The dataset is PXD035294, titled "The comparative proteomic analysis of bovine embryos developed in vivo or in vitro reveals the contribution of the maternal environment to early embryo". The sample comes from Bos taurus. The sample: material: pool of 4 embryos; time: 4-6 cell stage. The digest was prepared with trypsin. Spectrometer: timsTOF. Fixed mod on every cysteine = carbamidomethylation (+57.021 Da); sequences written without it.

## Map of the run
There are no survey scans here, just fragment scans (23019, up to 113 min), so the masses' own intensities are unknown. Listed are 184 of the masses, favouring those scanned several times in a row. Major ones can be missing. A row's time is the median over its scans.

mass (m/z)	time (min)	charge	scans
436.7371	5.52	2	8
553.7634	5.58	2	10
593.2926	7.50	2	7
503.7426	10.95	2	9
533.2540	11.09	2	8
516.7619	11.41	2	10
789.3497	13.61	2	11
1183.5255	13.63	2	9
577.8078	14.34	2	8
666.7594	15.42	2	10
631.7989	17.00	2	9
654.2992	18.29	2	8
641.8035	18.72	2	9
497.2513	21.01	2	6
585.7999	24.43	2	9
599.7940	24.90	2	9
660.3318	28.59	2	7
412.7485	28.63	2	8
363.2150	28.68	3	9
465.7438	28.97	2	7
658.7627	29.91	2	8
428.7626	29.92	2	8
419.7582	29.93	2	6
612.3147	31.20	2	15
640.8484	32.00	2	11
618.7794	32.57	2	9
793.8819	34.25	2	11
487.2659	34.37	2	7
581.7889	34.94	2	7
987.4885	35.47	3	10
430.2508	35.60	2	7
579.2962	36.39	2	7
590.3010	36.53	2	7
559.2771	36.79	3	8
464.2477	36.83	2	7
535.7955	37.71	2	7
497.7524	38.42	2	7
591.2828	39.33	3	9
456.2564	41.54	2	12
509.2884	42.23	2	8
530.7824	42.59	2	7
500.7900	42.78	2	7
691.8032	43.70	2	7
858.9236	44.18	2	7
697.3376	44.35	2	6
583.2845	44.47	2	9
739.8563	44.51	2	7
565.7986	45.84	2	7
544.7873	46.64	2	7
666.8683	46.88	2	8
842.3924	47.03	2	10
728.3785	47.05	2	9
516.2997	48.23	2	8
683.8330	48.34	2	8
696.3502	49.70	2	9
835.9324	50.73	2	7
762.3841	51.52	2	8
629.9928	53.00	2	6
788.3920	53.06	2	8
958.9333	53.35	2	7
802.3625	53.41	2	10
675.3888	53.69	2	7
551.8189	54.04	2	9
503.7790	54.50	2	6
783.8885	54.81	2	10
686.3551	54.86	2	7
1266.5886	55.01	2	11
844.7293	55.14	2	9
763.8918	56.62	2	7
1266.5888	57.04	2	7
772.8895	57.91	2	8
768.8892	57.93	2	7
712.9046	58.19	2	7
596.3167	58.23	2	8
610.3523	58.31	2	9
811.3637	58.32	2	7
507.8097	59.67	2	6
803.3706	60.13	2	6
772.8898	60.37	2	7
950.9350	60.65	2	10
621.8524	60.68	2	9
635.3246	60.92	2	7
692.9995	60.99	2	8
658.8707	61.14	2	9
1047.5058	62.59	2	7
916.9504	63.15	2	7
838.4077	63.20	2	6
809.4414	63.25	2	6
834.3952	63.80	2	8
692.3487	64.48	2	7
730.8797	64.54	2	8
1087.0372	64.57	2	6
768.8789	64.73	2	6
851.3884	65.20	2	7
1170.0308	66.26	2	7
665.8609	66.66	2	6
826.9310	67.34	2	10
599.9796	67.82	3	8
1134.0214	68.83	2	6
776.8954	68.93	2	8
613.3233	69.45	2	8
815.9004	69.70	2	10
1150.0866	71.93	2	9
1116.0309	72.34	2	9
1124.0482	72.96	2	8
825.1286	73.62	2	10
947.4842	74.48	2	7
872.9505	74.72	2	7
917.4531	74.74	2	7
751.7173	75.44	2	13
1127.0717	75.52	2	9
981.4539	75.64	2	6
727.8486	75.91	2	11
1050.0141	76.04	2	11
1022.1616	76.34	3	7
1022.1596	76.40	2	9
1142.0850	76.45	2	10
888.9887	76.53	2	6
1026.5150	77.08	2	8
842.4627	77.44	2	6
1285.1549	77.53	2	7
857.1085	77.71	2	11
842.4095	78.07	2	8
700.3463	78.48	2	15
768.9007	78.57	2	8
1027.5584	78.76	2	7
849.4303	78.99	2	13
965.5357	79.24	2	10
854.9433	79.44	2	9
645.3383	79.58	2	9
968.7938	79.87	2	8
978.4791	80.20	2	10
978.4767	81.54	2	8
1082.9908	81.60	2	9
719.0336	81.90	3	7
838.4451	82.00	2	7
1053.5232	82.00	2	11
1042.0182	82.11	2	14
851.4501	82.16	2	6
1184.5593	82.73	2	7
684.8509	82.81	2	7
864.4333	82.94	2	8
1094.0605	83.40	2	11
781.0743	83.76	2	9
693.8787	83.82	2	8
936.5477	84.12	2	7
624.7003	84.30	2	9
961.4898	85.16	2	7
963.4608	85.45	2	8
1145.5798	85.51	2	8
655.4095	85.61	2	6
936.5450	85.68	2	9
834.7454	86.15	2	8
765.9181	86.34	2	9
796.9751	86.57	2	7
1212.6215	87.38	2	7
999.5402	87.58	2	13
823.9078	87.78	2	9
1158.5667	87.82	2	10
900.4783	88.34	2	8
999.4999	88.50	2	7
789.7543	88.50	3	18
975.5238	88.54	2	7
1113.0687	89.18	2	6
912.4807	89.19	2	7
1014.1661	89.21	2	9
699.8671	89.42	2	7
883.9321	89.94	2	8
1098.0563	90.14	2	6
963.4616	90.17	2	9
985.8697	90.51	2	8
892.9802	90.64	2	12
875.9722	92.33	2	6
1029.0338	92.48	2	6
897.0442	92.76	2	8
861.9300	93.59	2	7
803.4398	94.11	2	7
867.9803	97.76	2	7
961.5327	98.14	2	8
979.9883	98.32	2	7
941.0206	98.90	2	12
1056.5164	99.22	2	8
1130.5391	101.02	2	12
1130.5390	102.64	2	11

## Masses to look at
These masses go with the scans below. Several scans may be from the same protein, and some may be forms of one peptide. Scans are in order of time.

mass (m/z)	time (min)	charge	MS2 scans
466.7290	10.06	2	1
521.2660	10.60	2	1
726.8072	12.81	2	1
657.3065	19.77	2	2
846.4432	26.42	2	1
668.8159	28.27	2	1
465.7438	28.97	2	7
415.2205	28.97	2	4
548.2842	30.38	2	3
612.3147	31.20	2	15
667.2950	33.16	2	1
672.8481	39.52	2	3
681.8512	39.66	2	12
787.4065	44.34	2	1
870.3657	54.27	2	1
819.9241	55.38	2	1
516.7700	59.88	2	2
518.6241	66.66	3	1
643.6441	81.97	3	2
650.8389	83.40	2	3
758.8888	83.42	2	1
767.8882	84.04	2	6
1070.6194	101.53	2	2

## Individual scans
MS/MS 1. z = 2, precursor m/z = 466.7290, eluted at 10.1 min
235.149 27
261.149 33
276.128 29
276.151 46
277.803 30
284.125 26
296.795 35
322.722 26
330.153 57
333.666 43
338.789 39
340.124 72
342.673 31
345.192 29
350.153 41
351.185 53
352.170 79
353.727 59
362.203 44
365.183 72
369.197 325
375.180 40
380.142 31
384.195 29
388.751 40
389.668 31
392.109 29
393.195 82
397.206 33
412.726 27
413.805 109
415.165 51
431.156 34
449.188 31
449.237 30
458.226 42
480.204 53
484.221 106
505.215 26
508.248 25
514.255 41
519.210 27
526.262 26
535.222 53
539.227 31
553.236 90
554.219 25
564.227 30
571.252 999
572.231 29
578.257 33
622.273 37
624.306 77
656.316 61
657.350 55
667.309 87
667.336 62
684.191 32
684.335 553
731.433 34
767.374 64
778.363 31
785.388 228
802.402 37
Identified fragments: {"y6-H2O²⁺": 333.67, "internal SDH": 340.12, "y6²⁺": 342.67, "y3-H2O": 351.19, "y3-NH3": 352.17, "b3": 362.20, "y3": 369.20, "y7-H2O²⁺": 384.20, "y7²⁺": 393.20, "b4": 449.24, "p-NH3²⁺": 458.23, "y4": 484.22, "y5-H2O": 553.24, "y5-NH3": 554.22, "y5": 571.25, "y6-NH3": 667.31, "y6": 684.34, "y7-H2O": 767.37, "y7": 785.39}
Top candidate: FTISDHGR
Chance of being right: 0.99
Other contenders: none found

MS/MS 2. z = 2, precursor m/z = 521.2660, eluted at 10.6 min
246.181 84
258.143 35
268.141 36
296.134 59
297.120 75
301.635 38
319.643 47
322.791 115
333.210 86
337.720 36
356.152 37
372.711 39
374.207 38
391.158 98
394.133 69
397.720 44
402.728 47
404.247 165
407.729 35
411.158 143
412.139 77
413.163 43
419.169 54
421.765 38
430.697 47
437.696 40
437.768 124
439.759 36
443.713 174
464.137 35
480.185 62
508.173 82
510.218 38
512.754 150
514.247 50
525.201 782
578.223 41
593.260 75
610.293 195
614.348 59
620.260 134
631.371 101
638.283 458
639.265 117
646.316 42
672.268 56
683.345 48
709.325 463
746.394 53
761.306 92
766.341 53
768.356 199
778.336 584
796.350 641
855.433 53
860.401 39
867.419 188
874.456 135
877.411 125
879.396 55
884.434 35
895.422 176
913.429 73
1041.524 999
Identified fragments: -
Top candidate: not identified

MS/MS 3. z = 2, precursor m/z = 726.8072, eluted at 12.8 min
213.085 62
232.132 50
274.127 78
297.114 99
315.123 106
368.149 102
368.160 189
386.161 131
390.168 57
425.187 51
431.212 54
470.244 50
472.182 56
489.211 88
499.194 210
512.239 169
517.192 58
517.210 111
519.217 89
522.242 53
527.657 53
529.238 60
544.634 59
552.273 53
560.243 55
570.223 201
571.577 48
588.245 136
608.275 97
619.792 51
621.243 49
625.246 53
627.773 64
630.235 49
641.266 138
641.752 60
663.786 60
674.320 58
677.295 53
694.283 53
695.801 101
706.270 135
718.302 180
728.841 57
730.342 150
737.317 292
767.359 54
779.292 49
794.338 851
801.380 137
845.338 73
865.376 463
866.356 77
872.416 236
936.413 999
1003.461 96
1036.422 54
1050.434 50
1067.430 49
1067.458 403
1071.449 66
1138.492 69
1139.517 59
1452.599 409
Identified fragments: {"b4-H2O": 297.11, "b4": 315.12, "b5-H2O": 368.16, "b5": 386.16, "a6": 489.21, "b6-H2O": 499.19, "b6": 517.21, "a7": 560.24, "b7-H2O": 570.22, "b7": 588.25, "y5": 608.28, "b8-H2O": 641.27, "p-NH3²⁺": 718.30, "y7-CH4SO": 730.34, "y6": 737.32, "y7": 794.34, "y8-CH4SO": 801.38, "b10": 845.34, "y8": 865.38, "y9-CH4SO": 872.42, "y9": 936.41, "y10-NH3": 1050.43, "y10": 1067.46, "y11": 1138.49, "p": 1452.60}
Top candidate: EGGAAMAAGESM(+15.99)AQR
Chance of being right: 0.99
Other contenders: none found

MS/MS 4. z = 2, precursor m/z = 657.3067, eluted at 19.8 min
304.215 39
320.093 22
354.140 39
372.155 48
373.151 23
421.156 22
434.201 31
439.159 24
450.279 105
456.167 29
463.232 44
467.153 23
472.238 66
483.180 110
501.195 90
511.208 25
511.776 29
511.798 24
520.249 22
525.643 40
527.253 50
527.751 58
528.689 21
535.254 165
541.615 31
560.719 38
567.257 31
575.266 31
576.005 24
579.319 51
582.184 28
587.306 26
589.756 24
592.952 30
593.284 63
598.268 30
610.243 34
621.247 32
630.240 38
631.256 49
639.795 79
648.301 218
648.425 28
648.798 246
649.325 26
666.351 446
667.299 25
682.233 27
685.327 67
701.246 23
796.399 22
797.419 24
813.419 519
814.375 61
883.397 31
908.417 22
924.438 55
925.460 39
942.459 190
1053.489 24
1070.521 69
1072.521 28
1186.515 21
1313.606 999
Identified fragments: {"b3-H2O": 354.14, "y3": 450.28, "b4-H2O": 483.18, "b4": 501.20, "internal SEFR": 520.25, "y8-NH3²⁺": 527.25, "y8-NH3²⁺+i": 527.75, "y4": 579.32, "b5-H2O": 630.24, "p-H2O²⁺": 648.30, "p-NH3²⁺": 648.80, "y5-NH3": 649.33, "y5": 666.35, "y6-NH3": 796.40, "y6": 813.42, "y7-H2O": 924.44, "y7": 942.46, "y8-NH3": 1053.49, "y8": 1070.52, "p": 1313.61}
Top candidate: ENQEFSEFRK
Chance of being right: 0.99
Other contenders: none found

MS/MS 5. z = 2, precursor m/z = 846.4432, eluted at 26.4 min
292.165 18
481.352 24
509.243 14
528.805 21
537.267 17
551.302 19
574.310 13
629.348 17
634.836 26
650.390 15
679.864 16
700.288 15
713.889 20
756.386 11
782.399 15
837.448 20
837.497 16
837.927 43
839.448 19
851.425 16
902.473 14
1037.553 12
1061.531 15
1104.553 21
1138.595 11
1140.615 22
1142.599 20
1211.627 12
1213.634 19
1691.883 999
Identified fragments: {"y2-H2O": 292.17, "b5-NH3": 537.27, "y6": 650.39, "b7": 756.39, "y15²⁺": 782.40, "p-H2O²⁺": 837.45, "p-NH3²⁺": 837.93, "y10": 1037.55, "y11": 1138.60, "p": 1691.88}
Top candidate: KPEQATTSAQVAGLYK
Chance of being right: 0.90
Other contenders: none found

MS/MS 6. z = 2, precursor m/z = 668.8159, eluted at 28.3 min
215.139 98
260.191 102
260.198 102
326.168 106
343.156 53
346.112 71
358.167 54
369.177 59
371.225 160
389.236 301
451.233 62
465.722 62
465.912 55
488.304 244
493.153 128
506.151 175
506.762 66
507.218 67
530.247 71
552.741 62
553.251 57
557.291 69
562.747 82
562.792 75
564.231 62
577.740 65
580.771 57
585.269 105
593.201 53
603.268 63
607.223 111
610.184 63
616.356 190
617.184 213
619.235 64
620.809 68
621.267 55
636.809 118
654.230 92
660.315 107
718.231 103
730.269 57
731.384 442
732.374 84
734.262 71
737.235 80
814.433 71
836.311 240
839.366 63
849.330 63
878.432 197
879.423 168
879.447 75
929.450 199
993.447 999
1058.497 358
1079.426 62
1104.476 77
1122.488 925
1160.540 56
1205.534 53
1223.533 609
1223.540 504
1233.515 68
Identified fragments: {"b2": 215.14, "y2": 260.20, "b3-H2O": 326.17, "internal DQV": 343.16, "y3-H2O": 371.23, "y3": 389.24, "y4": 488.30, "internal TEDM(+15.99)": 493.15, "internal DM(+15.99)DQ": 506.15, "y9-H2O²⁺": 552.74, "y10-H2O²⁺": 603.27, "y5": 616.36, "p-NH3²⁺": 660.32, "y6": 731.38, "b7": 849.33, "y7": 878.43, "y8-CH4SO": 929.45, "y8": 993.45, "y9-CH4SO": 1058.50, "y9-H2O": 1104.48, "y9": 1122.49, "y10-H2O": 1205.53, "y10": 1223.54}
Top candidate: ITEDM(+15.99)DQVELK
Chance of being right: 0.99
Other contenders: none found

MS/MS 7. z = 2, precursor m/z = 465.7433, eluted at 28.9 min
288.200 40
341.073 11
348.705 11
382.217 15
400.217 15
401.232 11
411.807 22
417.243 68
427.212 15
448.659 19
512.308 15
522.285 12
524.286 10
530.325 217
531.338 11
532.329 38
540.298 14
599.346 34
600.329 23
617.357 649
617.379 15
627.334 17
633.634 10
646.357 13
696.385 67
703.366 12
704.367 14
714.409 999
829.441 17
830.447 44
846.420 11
Identified fragments: {"y2": 288.20, "y6-H2O²⁺": 348.71, "y3-NH3": 400.22, "y3": 417.24, "y4": 530.33, "internal PSLEL": 540.30, "y5-H2O": 599.35, "y5-NH3": 600.33, "y5": 617.36, "y6": 714.41, "y7": 829.44}
Top candidate: TDPSLELR
Chance of being right: 0.99
Other contenders: none found

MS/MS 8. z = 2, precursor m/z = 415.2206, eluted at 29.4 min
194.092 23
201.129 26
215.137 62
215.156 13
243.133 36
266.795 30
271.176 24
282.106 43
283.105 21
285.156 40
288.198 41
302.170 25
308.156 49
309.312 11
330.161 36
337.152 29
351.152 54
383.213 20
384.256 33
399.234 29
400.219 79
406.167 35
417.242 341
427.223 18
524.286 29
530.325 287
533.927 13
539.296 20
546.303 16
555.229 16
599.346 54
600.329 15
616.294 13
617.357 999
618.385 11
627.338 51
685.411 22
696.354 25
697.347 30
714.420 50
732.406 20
Against scan 7, the neutral mass is about 101.05 Da lighter. The peaks in common include that scan's y2, y3, y4 and y5.
Identified fragments: {"internal LE-CO": 215.14, "internal LE": 243.13, "y2-NH3": 271.18, "b3-H2O": 282.11, "y2": 288.20, "internal SLE": 330.16, "y3-H2O": 399.23, "y3-NH3": 400.22, "y3": 417.24, "y4": 530.33, "y5-H2O": 599.35, "y5-NH3": 600.33, "y5": 617.36}
Top candidate: DPSLELR
Chance of being right: 0.99
Other contenders: none found

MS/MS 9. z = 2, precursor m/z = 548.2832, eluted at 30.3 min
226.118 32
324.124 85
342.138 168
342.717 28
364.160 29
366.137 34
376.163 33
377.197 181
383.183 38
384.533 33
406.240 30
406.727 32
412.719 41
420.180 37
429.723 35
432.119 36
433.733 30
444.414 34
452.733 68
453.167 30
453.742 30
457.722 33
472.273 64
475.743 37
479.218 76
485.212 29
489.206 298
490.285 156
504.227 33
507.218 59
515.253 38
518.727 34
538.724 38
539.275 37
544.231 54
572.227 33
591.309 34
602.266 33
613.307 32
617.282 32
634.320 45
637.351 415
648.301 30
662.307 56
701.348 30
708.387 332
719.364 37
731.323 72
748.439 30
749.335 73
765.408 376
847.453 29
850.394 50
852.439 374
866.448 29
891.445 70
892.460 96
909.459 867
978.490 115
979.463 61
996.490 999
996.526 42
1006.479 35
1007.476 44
Identified fragments: {"b3-H2O": 226.12, "y3": 377.20, "y4-H2O": 472.27, "y4": 490.29, "p-H2O²⁺": 539.28, "y5": 637.35, "y6": 708.39, "b8": 719.36, "y7": 765.41, "y8": 852.44, "y9-H2O": 891.45, "y9": 909.46, "y10-H2O": 978.49, "y10-NH3": 979.46, "y10": 996.49}
Top candidate: VSGSGAFIETK
Chance of being right: 0.99
Other contenders: none found

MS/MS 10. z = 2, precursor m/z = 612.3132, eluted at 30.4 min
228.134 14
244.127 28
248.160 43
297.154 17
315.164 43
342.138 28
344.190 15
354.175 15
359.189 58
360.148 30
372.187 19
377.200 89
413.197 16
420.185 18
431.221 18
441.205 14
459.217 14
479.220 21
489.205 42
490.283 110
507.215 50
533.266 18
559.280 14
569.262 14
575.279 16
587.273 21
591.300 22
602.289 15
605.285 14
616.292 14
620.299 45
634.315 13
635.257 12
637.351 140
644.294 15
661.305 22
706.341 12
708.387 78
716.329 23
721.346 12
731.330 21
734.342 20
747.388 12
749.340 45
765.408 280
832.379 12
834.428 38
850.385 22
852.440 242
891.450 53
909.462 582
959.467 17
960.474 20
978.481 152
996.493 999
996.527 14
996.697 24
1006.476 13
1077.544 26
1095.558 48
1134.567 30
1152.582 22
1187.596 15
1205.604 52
Compared with scan 9, the neutral mass is about 128.06 Da heavier. The peaks in common include scan 9's y3, y4, y5, y6, y7, y8, y9 and y10.
Identified fragments: {"b3": 228.13, "internal GVS": 244.13, "y2": 248.16, "b4-H2O": 297.15, "b4": 315.16, "a5": 344.19, "b5-H2O": 354.18, "y3-H2O": 359.19, "b5": 372.19, "y3": 377.20, "a6": 431.22, "b6-H2O": 441.21, "b6": 459.22, "y4": 490.28, "a8": 559.28, "b8-H2O": 569.26, "b8": 587.27, "y5": 637.35, "y6": 708.39, "b9-H2O": 716.33, "b9": 734.34, "y7": 765.41, "y8-H2O": 834.43, "y8": 852.44, "y9-H2O": 891.45, "y9": 909.46, "y10-H2O": 978.48, "y10": 996.49, "y11-H2O": 1077.54, "y11": 1095.56, "y12-H2O": 1134.57, "y12": 1152.58}
Top candidate: AGVSGSGAFIETK
Chance of being right: 0.99
Other contenders: none found

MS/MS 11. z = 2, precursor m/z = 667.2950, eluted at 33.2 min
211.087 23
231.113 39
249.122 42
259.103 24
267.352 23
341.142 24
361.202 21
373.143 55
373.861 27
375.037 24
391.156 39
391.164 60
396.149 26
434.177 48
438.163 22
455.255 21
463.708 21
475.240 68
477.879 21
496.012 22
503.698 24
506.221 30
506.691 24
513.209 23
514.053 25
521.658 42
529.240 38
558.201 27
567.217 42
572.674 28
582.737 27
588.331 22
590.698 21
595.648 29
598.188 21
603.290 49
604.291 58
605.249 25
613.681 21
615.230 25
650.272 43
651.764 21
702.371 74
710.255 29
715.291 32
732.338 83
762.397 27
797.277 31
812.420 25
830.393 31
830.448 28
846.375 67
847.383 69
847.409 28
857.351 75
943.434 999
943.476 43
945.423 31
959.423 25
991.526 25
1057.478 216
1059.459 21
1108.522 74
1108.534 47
Identified fragments: {"a2": 249.12, "b2-H2O": 259.10, "internal PNE": 341.14, "y2": 361.20, "b3": 391.16, "y7-NH3²⁺": 463.71, "y3": 475.24, "y8²⁺": 529.24, "y4": 603.29, "y5": 732.34, "y6": 846.38, "y6+i": 847.38, "y7": 943.43, "y8": 1057.48}
Top candidate: EFNPNEQNWR
Chance of being right: 0.99
Other contenders: none found

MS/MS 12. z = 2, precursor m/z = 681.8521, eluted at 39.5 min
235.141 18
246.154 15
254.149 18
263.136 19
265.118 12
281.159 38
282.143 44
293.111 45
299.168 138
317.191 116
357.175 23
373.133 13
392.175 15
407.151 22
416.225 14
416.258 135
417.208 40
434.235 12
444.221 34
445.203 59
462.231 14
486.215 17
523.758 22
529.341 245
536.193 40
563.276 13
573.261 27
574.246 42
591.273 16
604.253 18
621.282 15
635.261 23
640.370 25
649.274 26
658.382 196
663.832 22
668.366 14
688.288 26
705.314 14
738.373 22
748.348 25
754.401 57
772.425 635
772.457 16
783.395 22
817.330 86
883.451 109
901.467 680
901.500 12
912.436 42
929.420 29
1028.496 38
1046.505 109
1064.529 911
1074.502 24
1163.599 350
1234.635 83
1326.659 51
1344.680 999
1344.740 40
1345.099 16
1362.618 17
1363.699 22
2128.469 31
Identified fragments: {"internal VY-CO": 235.14, "y2": 246.15, "internal VY": 263.14, "internal YE-CO": 265.12, "b3-H2O": 281.16, "b3-NH3": 282.14, "internal YE": 293.11, "b3": 299.17, "y3": 317.19, "internal NEL": 357.18, "internal ENE": 373.13, "internal YEN": 407.15, "y4": 416.26, "a4": 434.24, "b4-H2O": 444.22, "b4-NH3": 445.20, "b4": 462.23, "internal ENEL": 486.22, "y9-H2O²⁺": 523.76, "y5": 529.34, "internal YENE": 536.19, "a5": 563.28, "b5-H2O": 573.26, "b5-NH3": 574.25, "b5": 591.27, "y6-H2O": 640.37, "y6": 658.38, "b6-NH3": 688.29, "b6": 705.31, "y7": 772.43, "b7-NH3": 817.33, "y8-H2O": 883.45, "y8": 901.47, "b8-H2O": 929.42, "b9-H2O": 1028.50, "b9": 1046.51, "y9": 1064.53, "y10": 1163.60, "y11": 1234.64}
Top candidate: QAVYENELVAAR
Chance of being right: 0.99
Other contenders: none found

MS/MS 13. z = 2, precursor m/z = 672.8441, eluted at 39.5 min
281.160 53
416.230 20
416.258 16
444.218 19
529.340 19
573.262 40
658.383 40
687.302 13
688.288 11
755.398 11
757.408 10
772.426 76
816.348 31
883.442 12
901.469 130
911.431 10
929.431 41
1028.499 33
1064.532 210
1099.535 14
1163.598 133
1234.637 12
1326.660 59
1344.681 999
Identified fragments: -
Top candidate: unknown

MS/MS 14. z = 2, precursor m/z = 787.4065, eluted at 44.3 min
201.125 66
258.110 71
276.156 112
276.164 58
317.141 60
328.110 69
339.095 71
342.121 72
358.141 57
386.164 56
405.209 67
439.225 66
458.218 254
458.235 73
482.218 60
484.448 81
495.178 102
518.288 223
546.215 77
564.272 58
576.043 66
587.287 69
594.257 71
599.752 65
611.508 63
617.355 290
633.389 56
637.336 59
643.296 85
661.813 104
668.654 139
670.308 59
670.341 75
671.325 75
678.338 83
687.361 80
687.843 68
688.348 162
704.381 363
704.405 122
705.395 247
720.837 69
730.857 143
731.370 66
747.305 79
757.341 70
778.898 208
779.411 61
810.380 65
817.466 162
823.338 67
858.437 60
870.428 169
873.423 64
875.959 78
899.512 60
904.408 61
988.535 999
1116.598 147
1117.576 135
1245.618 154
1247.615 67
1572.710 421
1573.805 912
Identified fragments: {"b2": 201.13, "y2": 276.16, "internal QEQ": 386.16, "y3": 405.21, "b4": 458.22, "y4": 518.29, "y5": 617.36, "b6": 643.30, "y12-H2O²⁺": 678.34, "y12²⁺": 687.36, "y6": 704.41, "y13²⁺": 730.86, "b7": 757.34, "p-NH3²⁺": 778.90, "y7": 817.47, "b8": 870.43, "y9": 988.54, "y10": 1116.60, "y11": 1245.62, "p": 1573.81}
Top candidate: LSQEQGNLSVLETR
Chance of being right: 0.99
Other contenders: none found

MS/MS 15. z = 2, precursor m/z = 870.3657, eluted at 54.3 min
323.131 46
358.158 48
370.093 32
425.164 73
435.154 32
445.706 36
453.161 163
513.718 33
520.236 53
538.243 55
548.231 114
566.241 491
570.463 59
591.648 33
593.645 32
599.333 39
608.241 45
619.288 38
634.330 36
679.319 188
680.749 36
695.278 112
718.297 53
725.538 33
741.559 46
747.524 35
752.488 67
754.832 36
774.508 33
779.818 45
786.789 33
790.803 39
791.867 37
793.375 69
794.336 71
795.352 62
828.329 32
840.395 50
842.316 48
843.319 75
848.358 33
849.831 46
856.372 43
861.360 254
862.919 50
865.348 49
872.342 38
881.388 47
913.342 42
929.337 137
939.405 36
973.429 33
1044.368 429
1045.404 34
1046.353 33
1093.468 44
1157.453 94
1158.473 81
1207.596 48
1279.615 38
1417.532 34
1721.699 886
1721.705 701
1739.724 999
Identified fragments: {"b3-H2O": 323.13, "internal DEL": 358.16, "b4-NH3": 453.16, "b5-NH3": 566.24, "y4": 608.24, "b6-NH3": 679.32, "y5": 695.28, "b7-H2O": 793.38, "b7-NH3": 794.34, "y6": 842.32, "p-H2O²⁺": 861.36, "y7-CH4SO": 865.35, "b8-NH3": 881.39, "y7": 929.34, "y8": 1044.37, "y9": 1157.45, "p": 1739.72}
Top candidate: QPDELLDSM(+15.99)SDWCK
Chance of being right: 0.90
Other contenders: none found

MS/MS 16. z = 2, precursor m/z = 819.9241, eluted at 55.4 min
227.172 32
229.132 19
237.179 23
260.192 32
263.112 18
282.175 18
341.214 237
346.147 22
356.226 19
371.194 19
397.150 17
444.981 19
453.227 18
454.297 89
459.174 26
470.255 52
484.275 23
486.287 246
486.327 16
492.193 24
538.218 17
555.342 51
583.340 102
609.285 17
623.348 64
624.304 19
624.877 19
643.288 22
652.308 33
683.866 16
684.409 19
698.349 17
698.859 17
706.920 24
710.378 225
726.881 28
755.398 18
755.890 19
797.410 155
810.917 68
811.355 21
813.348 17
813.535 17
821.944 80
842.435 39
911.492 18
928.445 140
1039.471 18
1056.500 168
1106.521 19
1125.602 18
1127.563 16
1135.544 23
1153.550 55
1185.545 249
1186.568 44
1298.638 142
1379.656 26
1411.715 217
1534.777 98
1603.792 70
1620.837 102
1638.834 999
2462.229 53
Identified fragments: {"internal LL": 227.17, "y2": 260.19, "b3": 341.21, "b4": 454.30, "internal LLEQ": 484.28, "y4": 486.29, "a5": 555.34, "b5": 583.34, "y5": 623.35, "y6": 710.38, "y7": 797.41, "p-H2O²⁺": 810.92, "b7": 842.44, "y8": 928.45, "y9-NH3": 1039.47, "y9": 1056.50, "b10-H2O": 1135.54, "b10": 1153.55, "y10": 1185.55, "y11": 1298.64, "b12": 1379.66, "y12": 1411.72, "p": 1638.83}
Top candidate: NLLLEQMSSHPEIK
Chance of being right: 0.99
Other contenders: none found

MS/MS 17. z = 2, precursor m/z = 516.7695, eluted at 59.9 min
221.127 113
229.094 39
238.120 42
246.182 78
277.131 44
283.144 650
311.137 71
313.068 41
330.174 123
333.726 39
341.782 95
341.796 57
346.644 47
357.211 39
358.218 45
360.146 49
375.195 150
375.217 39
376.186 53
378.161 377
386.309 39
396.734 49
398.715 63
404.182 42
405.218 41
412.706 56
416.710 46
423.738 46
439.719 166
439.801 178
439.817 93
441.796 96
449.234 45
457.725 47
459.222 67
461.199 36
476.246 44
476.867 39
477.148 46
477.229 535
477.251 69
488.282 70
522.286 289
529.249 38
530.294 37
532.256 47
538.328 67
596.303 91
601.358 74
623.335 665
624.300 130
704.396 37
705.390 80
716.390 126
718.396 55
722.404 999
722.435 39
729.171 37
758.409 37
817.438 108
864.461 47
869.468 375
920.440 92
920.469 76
Identified fragments: {"y2": 246.18, "a2": 283.14, "b2": 311.14, "y3-H2O": 357.21, "y3": 375.22, "internal FEV": 376.19, "internal TFE": 378.16, "internal VTFE": 477.23, "y4": 522.29, "y5": 623.34, "y6-H2O": 704.40, "y6": 722.40, "y7": 869.47}
Top candidate: YFVTFEVK
Chance of being right: 0.99
Other contenders: none found

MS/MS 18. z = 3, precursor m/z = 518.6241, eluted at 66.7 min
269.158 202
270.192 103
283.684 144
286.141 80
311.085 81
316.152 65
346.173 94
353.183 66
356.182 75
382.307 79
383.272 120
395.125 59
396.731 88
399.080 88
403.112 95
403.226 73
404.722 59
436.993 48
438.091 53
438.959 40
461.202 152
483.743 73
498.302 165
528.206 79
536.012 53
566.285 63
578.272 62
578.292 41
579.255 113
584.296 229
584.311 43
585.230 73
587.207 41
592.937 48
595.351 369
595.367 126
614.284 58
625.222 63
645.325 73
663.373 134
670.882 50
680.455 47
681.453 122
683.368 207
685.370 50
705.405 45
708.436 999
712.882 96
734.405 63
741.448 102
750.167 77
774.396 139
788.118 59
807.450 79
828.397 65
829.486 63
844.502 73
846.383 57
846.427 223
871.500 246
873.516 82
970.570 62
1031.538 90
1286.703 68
Identified fragments: {"y2": 269.16, "b3": 383.27, "b4": 498.30, "y5-H2O": 566.29, "y5": 584.31, "b5": 595.35, "y6": 683.37, "b6": 708.44, "y7": 846.43, "b7": 871.50, "b8": 970.57}
Top candidate: LLRDPIYVEVSIH
Chance of being right: 0.99
Other contenders: none found

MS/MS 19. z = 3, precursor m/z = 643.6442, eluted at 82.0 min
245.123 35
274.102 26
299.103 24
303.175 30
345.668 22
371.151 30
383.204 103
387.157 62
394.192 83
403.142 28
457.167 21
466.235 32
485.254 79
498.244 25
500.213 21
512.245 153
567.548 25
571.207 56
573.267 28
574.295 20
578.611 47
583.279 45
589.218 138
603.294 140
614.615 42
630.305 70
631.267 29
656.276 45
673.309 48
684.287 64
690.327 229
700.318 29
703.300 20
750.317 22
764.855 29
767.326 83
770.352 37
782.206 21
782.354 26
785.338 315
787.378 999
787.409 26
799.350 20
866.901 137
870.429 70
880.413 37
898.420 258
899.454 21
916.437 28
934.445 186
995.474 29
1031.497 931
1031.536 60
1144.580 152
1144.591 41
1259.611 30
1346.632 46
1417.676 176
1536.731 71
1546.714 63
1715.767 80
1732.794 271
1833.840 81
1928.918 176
Identified fragments: {"internal ASD": 274.10, "y2": 303.18, "y5²⁺": 345.67, "b3": 383.20, "y6²⁺": 394.19, "internal EASD": 403.14, "y3": 466.24, "b4": 512.25, "b5": 583.28, "y4": 603.29, "y10²⁺": 630.31, "y5": 690.33, "y13-H2O²⁺": 764.86, "b7-H2O": 767.33, "y6-NH3": 770.35, "b7": 785.34, "y6": 787.38, "y14²⁺": 866.90, "a8": 870.43, "b8-H2O": 880.41, "b8": 898.42, "y15²⁺": 916.44, "y7": 934.45, "b9": 995.47, "y8": 1031.50, "y9": 1144.59, "y10": 1259.61, "y11": 1346.63, "y12": 1417.68, "y13": 1546.71, "y14-NH3": 1715.77, "y14": 1732.79, "p": 1928.92}
Top candidate: PVWEASDLPFPSHYQR
Chance of being right: 0.99
Other contenders: none found

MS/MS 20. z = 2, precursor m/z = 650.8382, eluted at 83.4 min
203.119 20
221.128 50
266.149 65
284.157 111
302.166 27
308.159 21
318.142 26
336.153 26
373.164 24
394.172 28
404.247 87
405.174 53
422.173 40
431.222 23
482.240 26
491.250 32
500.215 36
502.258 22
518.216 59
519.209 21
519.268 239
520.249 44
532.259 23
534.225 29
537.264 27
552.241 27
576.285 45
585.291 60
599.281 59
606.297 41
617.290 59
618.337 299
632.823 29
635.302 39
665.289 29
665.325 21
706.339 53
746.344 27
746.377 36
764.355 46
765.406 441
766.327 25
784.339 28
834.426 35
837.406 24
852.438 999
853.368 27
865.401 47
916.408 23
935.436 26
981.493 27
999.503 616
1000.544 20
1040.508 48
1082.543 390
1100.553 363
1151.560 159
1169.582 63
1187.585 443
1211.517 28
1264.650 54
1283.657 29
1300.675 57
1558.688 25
Identified fragments: {"b3-H2O": 284.16, "b3": 302.17, "internal STF-H2O": 318.14, "internal STF": 336.15, "y4": 404.25, "b4-H2O": 431.22, "y9-H2O²⁺": 491.25, "y5": 519.27, "y11-H2O²⁺": 585.29, "y6": 618.34, "b6-H2O": 665.33, "y7": 765.41, "y8-H2O": 834.43, "y8": 852.44, "y9-H2O": 981.49, "y9": 999.50, "y10-H2O": 1082.54, "y10": 1100.55, "y11-H2O": 1169.58, "y11": 1187.59}
Top candidate: ISTFSFVDSVAK
Chance of being right: 0.99
Other contenders: none found

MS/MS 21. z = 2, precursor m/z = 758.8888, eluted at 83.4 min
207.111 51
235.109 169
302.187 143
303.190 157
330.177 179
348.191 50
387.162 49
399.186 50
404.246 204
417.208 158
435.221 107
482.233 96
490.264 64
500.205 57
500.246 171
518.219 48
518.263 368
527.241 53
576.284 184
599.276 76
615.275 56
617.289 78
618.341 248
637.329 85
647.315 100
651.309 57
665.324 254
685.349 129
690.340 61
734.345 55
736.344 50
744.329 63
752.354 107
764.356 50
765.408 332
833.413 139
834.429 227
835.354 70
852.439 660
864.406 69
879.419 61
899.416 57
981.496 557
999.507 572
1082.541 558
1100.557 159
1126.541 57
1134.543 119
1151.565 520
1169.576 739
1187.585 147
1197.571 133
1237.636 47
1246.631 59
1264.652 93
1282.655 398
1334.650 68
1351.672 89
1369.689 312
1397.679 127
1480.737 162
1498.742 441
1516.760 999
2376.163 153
Relative to scan 20, this peptide measures about 216.10 Da heavier. The peaks in common include that scan's y4, y6, y7, y8 and y9. Shifted by that mass: scan 20's b3 to 518.26 (b5 here).
Identified fragments: {"a2": 207.11, "b2": 235.11, "b3-H2O": 330.18, "b3": 348.19, "y4": 404.25, "b4-H2O": 417.21, "b4": 435.22, "a5": 490.26, "b5-H2O": 500.25, "b5": 518.26, "y11-H2O²⁺": 576.28, "y6": 618.34, "a6": 637.33, "b6-H2O": 647.32, "b6": 665.32, "y13²⁺": 685.35, "b7-H2O": 734.35, "b7": 752.35, "y7": 765.41, "y8-H2O": 834.43, "y8": 852.44, "b8": 899.42, "y9-H2O": 981.50, "y9": 999.51, "y10": 1082.54, "y11-H2O": 1151.57, "y11": 1169.58, "y12-H2O": 1264.65, "y12": 1282.66, "y13-H2O": 1351.67, "y13": 1369.69, "p": 1516.76}
Top candidate: FSIST(-18.01)FSFVDSVAK
Chance of being right: 0.85
Other contenders: none found

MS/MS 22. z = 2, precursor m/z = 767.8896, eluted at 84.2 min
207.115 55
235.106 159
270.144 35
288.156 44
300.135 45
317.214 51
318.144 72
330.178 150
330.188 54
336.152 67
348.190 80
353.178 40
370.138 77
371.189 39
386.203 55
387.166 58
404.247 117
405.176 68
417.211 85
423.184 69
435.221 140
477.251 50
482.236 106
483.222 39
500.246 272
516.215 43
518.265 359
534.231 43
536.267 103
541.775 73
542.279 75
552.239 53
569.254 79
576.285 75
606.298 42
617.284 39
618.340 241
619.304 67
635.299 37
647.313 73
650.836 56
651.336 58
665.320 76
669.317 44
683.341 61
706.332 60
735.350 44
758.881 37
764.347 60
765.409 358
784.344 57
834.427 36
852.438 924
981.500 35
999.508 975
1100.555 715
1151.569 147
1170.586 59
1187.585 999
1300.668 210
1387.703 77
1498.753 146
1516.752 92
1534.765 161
Relative to scan 21, this peptide measures about 18.00 Da heavier. The peaks in common include that scan's b2, b3, b4, y4, y6, y7, y8 and y9. Moved by the same mass: scan 21's b5 to 536.27, b6 to 683.34, y10 to 1100.56, y11 to 1187.59, y12 to 1300.67.
Identified fragments: {"b2": 235.11, "internal SIS-H2O": 270.14, "internal SIS": 288.16, "y3": 317.21, "internal STF-H2O": 318.14, "b3-H2O": 330.18, "internal STF": 336.15, "b3": 348.19, "y4": 404.25, "b4-H2O": 417.21, "internal STFS": 423.18, "b4": 435.22, "internal TFSF": 483.22, "b5": 536.27, "y10-H2O²⁺": 541.78, "y10-H2O²⁺+i": 542.28, "y6": 618.34, "y12²⁺": 650.84, "y12²⁺+i": 651.34, "b6-H2O": 665.32, "b6": 683.34, "p-H2O²⁺": 758.88, "y7": 765.41, "y8-H2O": 834.43, "y8": 852.44, "y9-H2O": 981.50, "y9": 999.51, "y10": 1100.56, "y11": 1187.59, "y12": 1300.67, "y13": 1387.70, "p": 1534.77}
Top candidate: FSISTFSFVDSVAK
Chance of being right: 0.99
Other contenders: none found

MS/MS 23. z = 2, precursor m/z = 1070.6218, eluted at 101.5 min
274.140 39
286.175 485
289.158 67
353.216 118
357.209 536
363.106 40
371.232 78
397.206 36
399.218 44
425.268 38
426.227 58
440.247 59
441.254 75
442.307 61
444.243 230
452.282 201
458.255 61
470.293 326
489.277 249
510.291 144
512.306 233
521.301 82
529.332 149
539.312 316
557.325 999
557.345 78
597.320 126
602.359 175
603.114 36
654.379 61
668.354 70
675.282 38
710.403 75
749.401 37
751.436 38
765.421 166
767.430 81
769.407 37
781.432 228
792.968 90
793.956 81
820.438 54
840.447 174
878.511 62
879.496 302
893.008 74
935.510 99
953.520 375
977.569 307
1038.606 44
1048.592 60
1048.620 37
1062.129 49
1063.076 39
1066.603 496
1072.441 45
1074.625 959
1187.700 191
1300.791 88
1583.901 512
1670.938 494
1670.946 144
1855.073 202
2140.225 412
Identified fragments: {"b3": 286.18, "y2": 289.16, "b4": 357.21, "internal PADL": 397.21, "b5-H2O": 452.28, "b5": 470.29, "y4": 489.28, "internal PADLL": 510.29, "a6": 529.33, "b6-H2O": 539.31, "b6": 557.33, "y5": 602.36, "b7": 654.38, "y6": 765.42, "b9": 840.45, "y7": 878.51, "b10-H2O": 935.51, "b10": 953.52, "y8": 977.57, "b11-H2O": 1048.59, "b11": 1066.60, "y9": 1074.63, "y10": 1187.70, "y11": 1300.79, "y14": 1583.90, "y15": 1670.95, "y17": 1855.07, "p": 2140.23}
Top candidate: SVVALSPADLLPVLYLSLNR
Chance of being right: 0.99
Other contenders: none found

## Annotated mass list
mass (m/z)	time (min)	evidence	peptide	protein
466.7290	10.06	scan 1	FTISDHGR	WDR1
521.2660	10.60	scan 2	not assigned	-
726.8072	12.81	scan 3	EGGAAMAAGESM(+15.99)AQR	REXO2
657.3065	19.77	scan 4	ENQEFSEFRK	NIPSNAP2
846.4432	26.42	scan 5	KPEQATTSAQVAGLYK	LIG1
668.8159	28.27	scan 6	ITEDM(+15.99)DQVELK	DNAJA4
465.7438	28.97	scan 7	TDPSLELR	ZP4
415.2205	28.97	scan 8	DPSLELR	ZP4
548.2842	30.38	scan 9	VSGSGAFIETK	ZP4
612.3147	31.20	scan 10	AGVSGSGAFIETK	ZP4
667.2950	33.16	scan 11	EFNPNEQNWR	DNAJA4
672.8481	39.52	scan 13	not assigned	-
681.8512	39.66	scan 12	QAVYENELVAAR	ZP4
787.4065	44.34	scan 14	LSQEQGNLSVLETR	IGSF3
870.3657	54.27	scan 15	QPDELLDSM(+15.99)SDWCK	REXO2
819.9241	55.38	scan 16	NLLLEQMSSHPEIK	NDUFAF4
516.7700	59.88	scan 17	YFVTFEVK	NDUFAF4
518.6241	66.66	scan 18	LLRDPIYVEVSIH	ZP4
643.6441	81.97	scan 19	PVWEASDLPFPSHYQR	ZP4
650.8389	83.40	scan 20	ISTFSFVDSVAK	ZP4
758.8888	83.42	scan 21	FSIST(-18.01)FSFVDSVAK	ZP4
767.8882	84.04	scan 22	FSISTFSFVDSVAK	ZP4
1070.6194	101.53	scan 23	SVVALSPADLLPVLYLSLNR	LIG1

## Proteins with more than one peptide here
- Scans 3 and 15: 2 peptides of Oligoribonuclease, mitochondrial (REXO2, A2VE52). These scans cover residues 28-42 and 85-98 of its 237 residues.
- Scans 5 and 23: 2 peptides of DNA ligase (LIG1, A0A3S5ZPU0). These scans cover residues 467-486 and 1032-1047 of its 1068 residues.
- Scans 6 and 11: 2 peptides of DnaJ heat shock protein family (Hsp40) member A4 (DNAJA4, F1N6Q0). These scans cover residues 537-557 of its 579 residues.
- Scans 7, 8, 9, 10, 12, 18, 19, 20, 21 and 22: 9 peptides of Zona pellucida sperm-binding protein 4 (ZP4, Q9BH11). These scans cover residues 114-126, 252-263, 341-353, 356-363 and 401-430 of its 534 residues.
- Scans 16 and 17: 2 peptides of NADH dehydrogenase [ubiquinone] 1 alpha subcomplex assembly factor 4 (NDUFAF4, A4FUH5). These scans cover residues 38-51 and 155-162 of its 175 residues.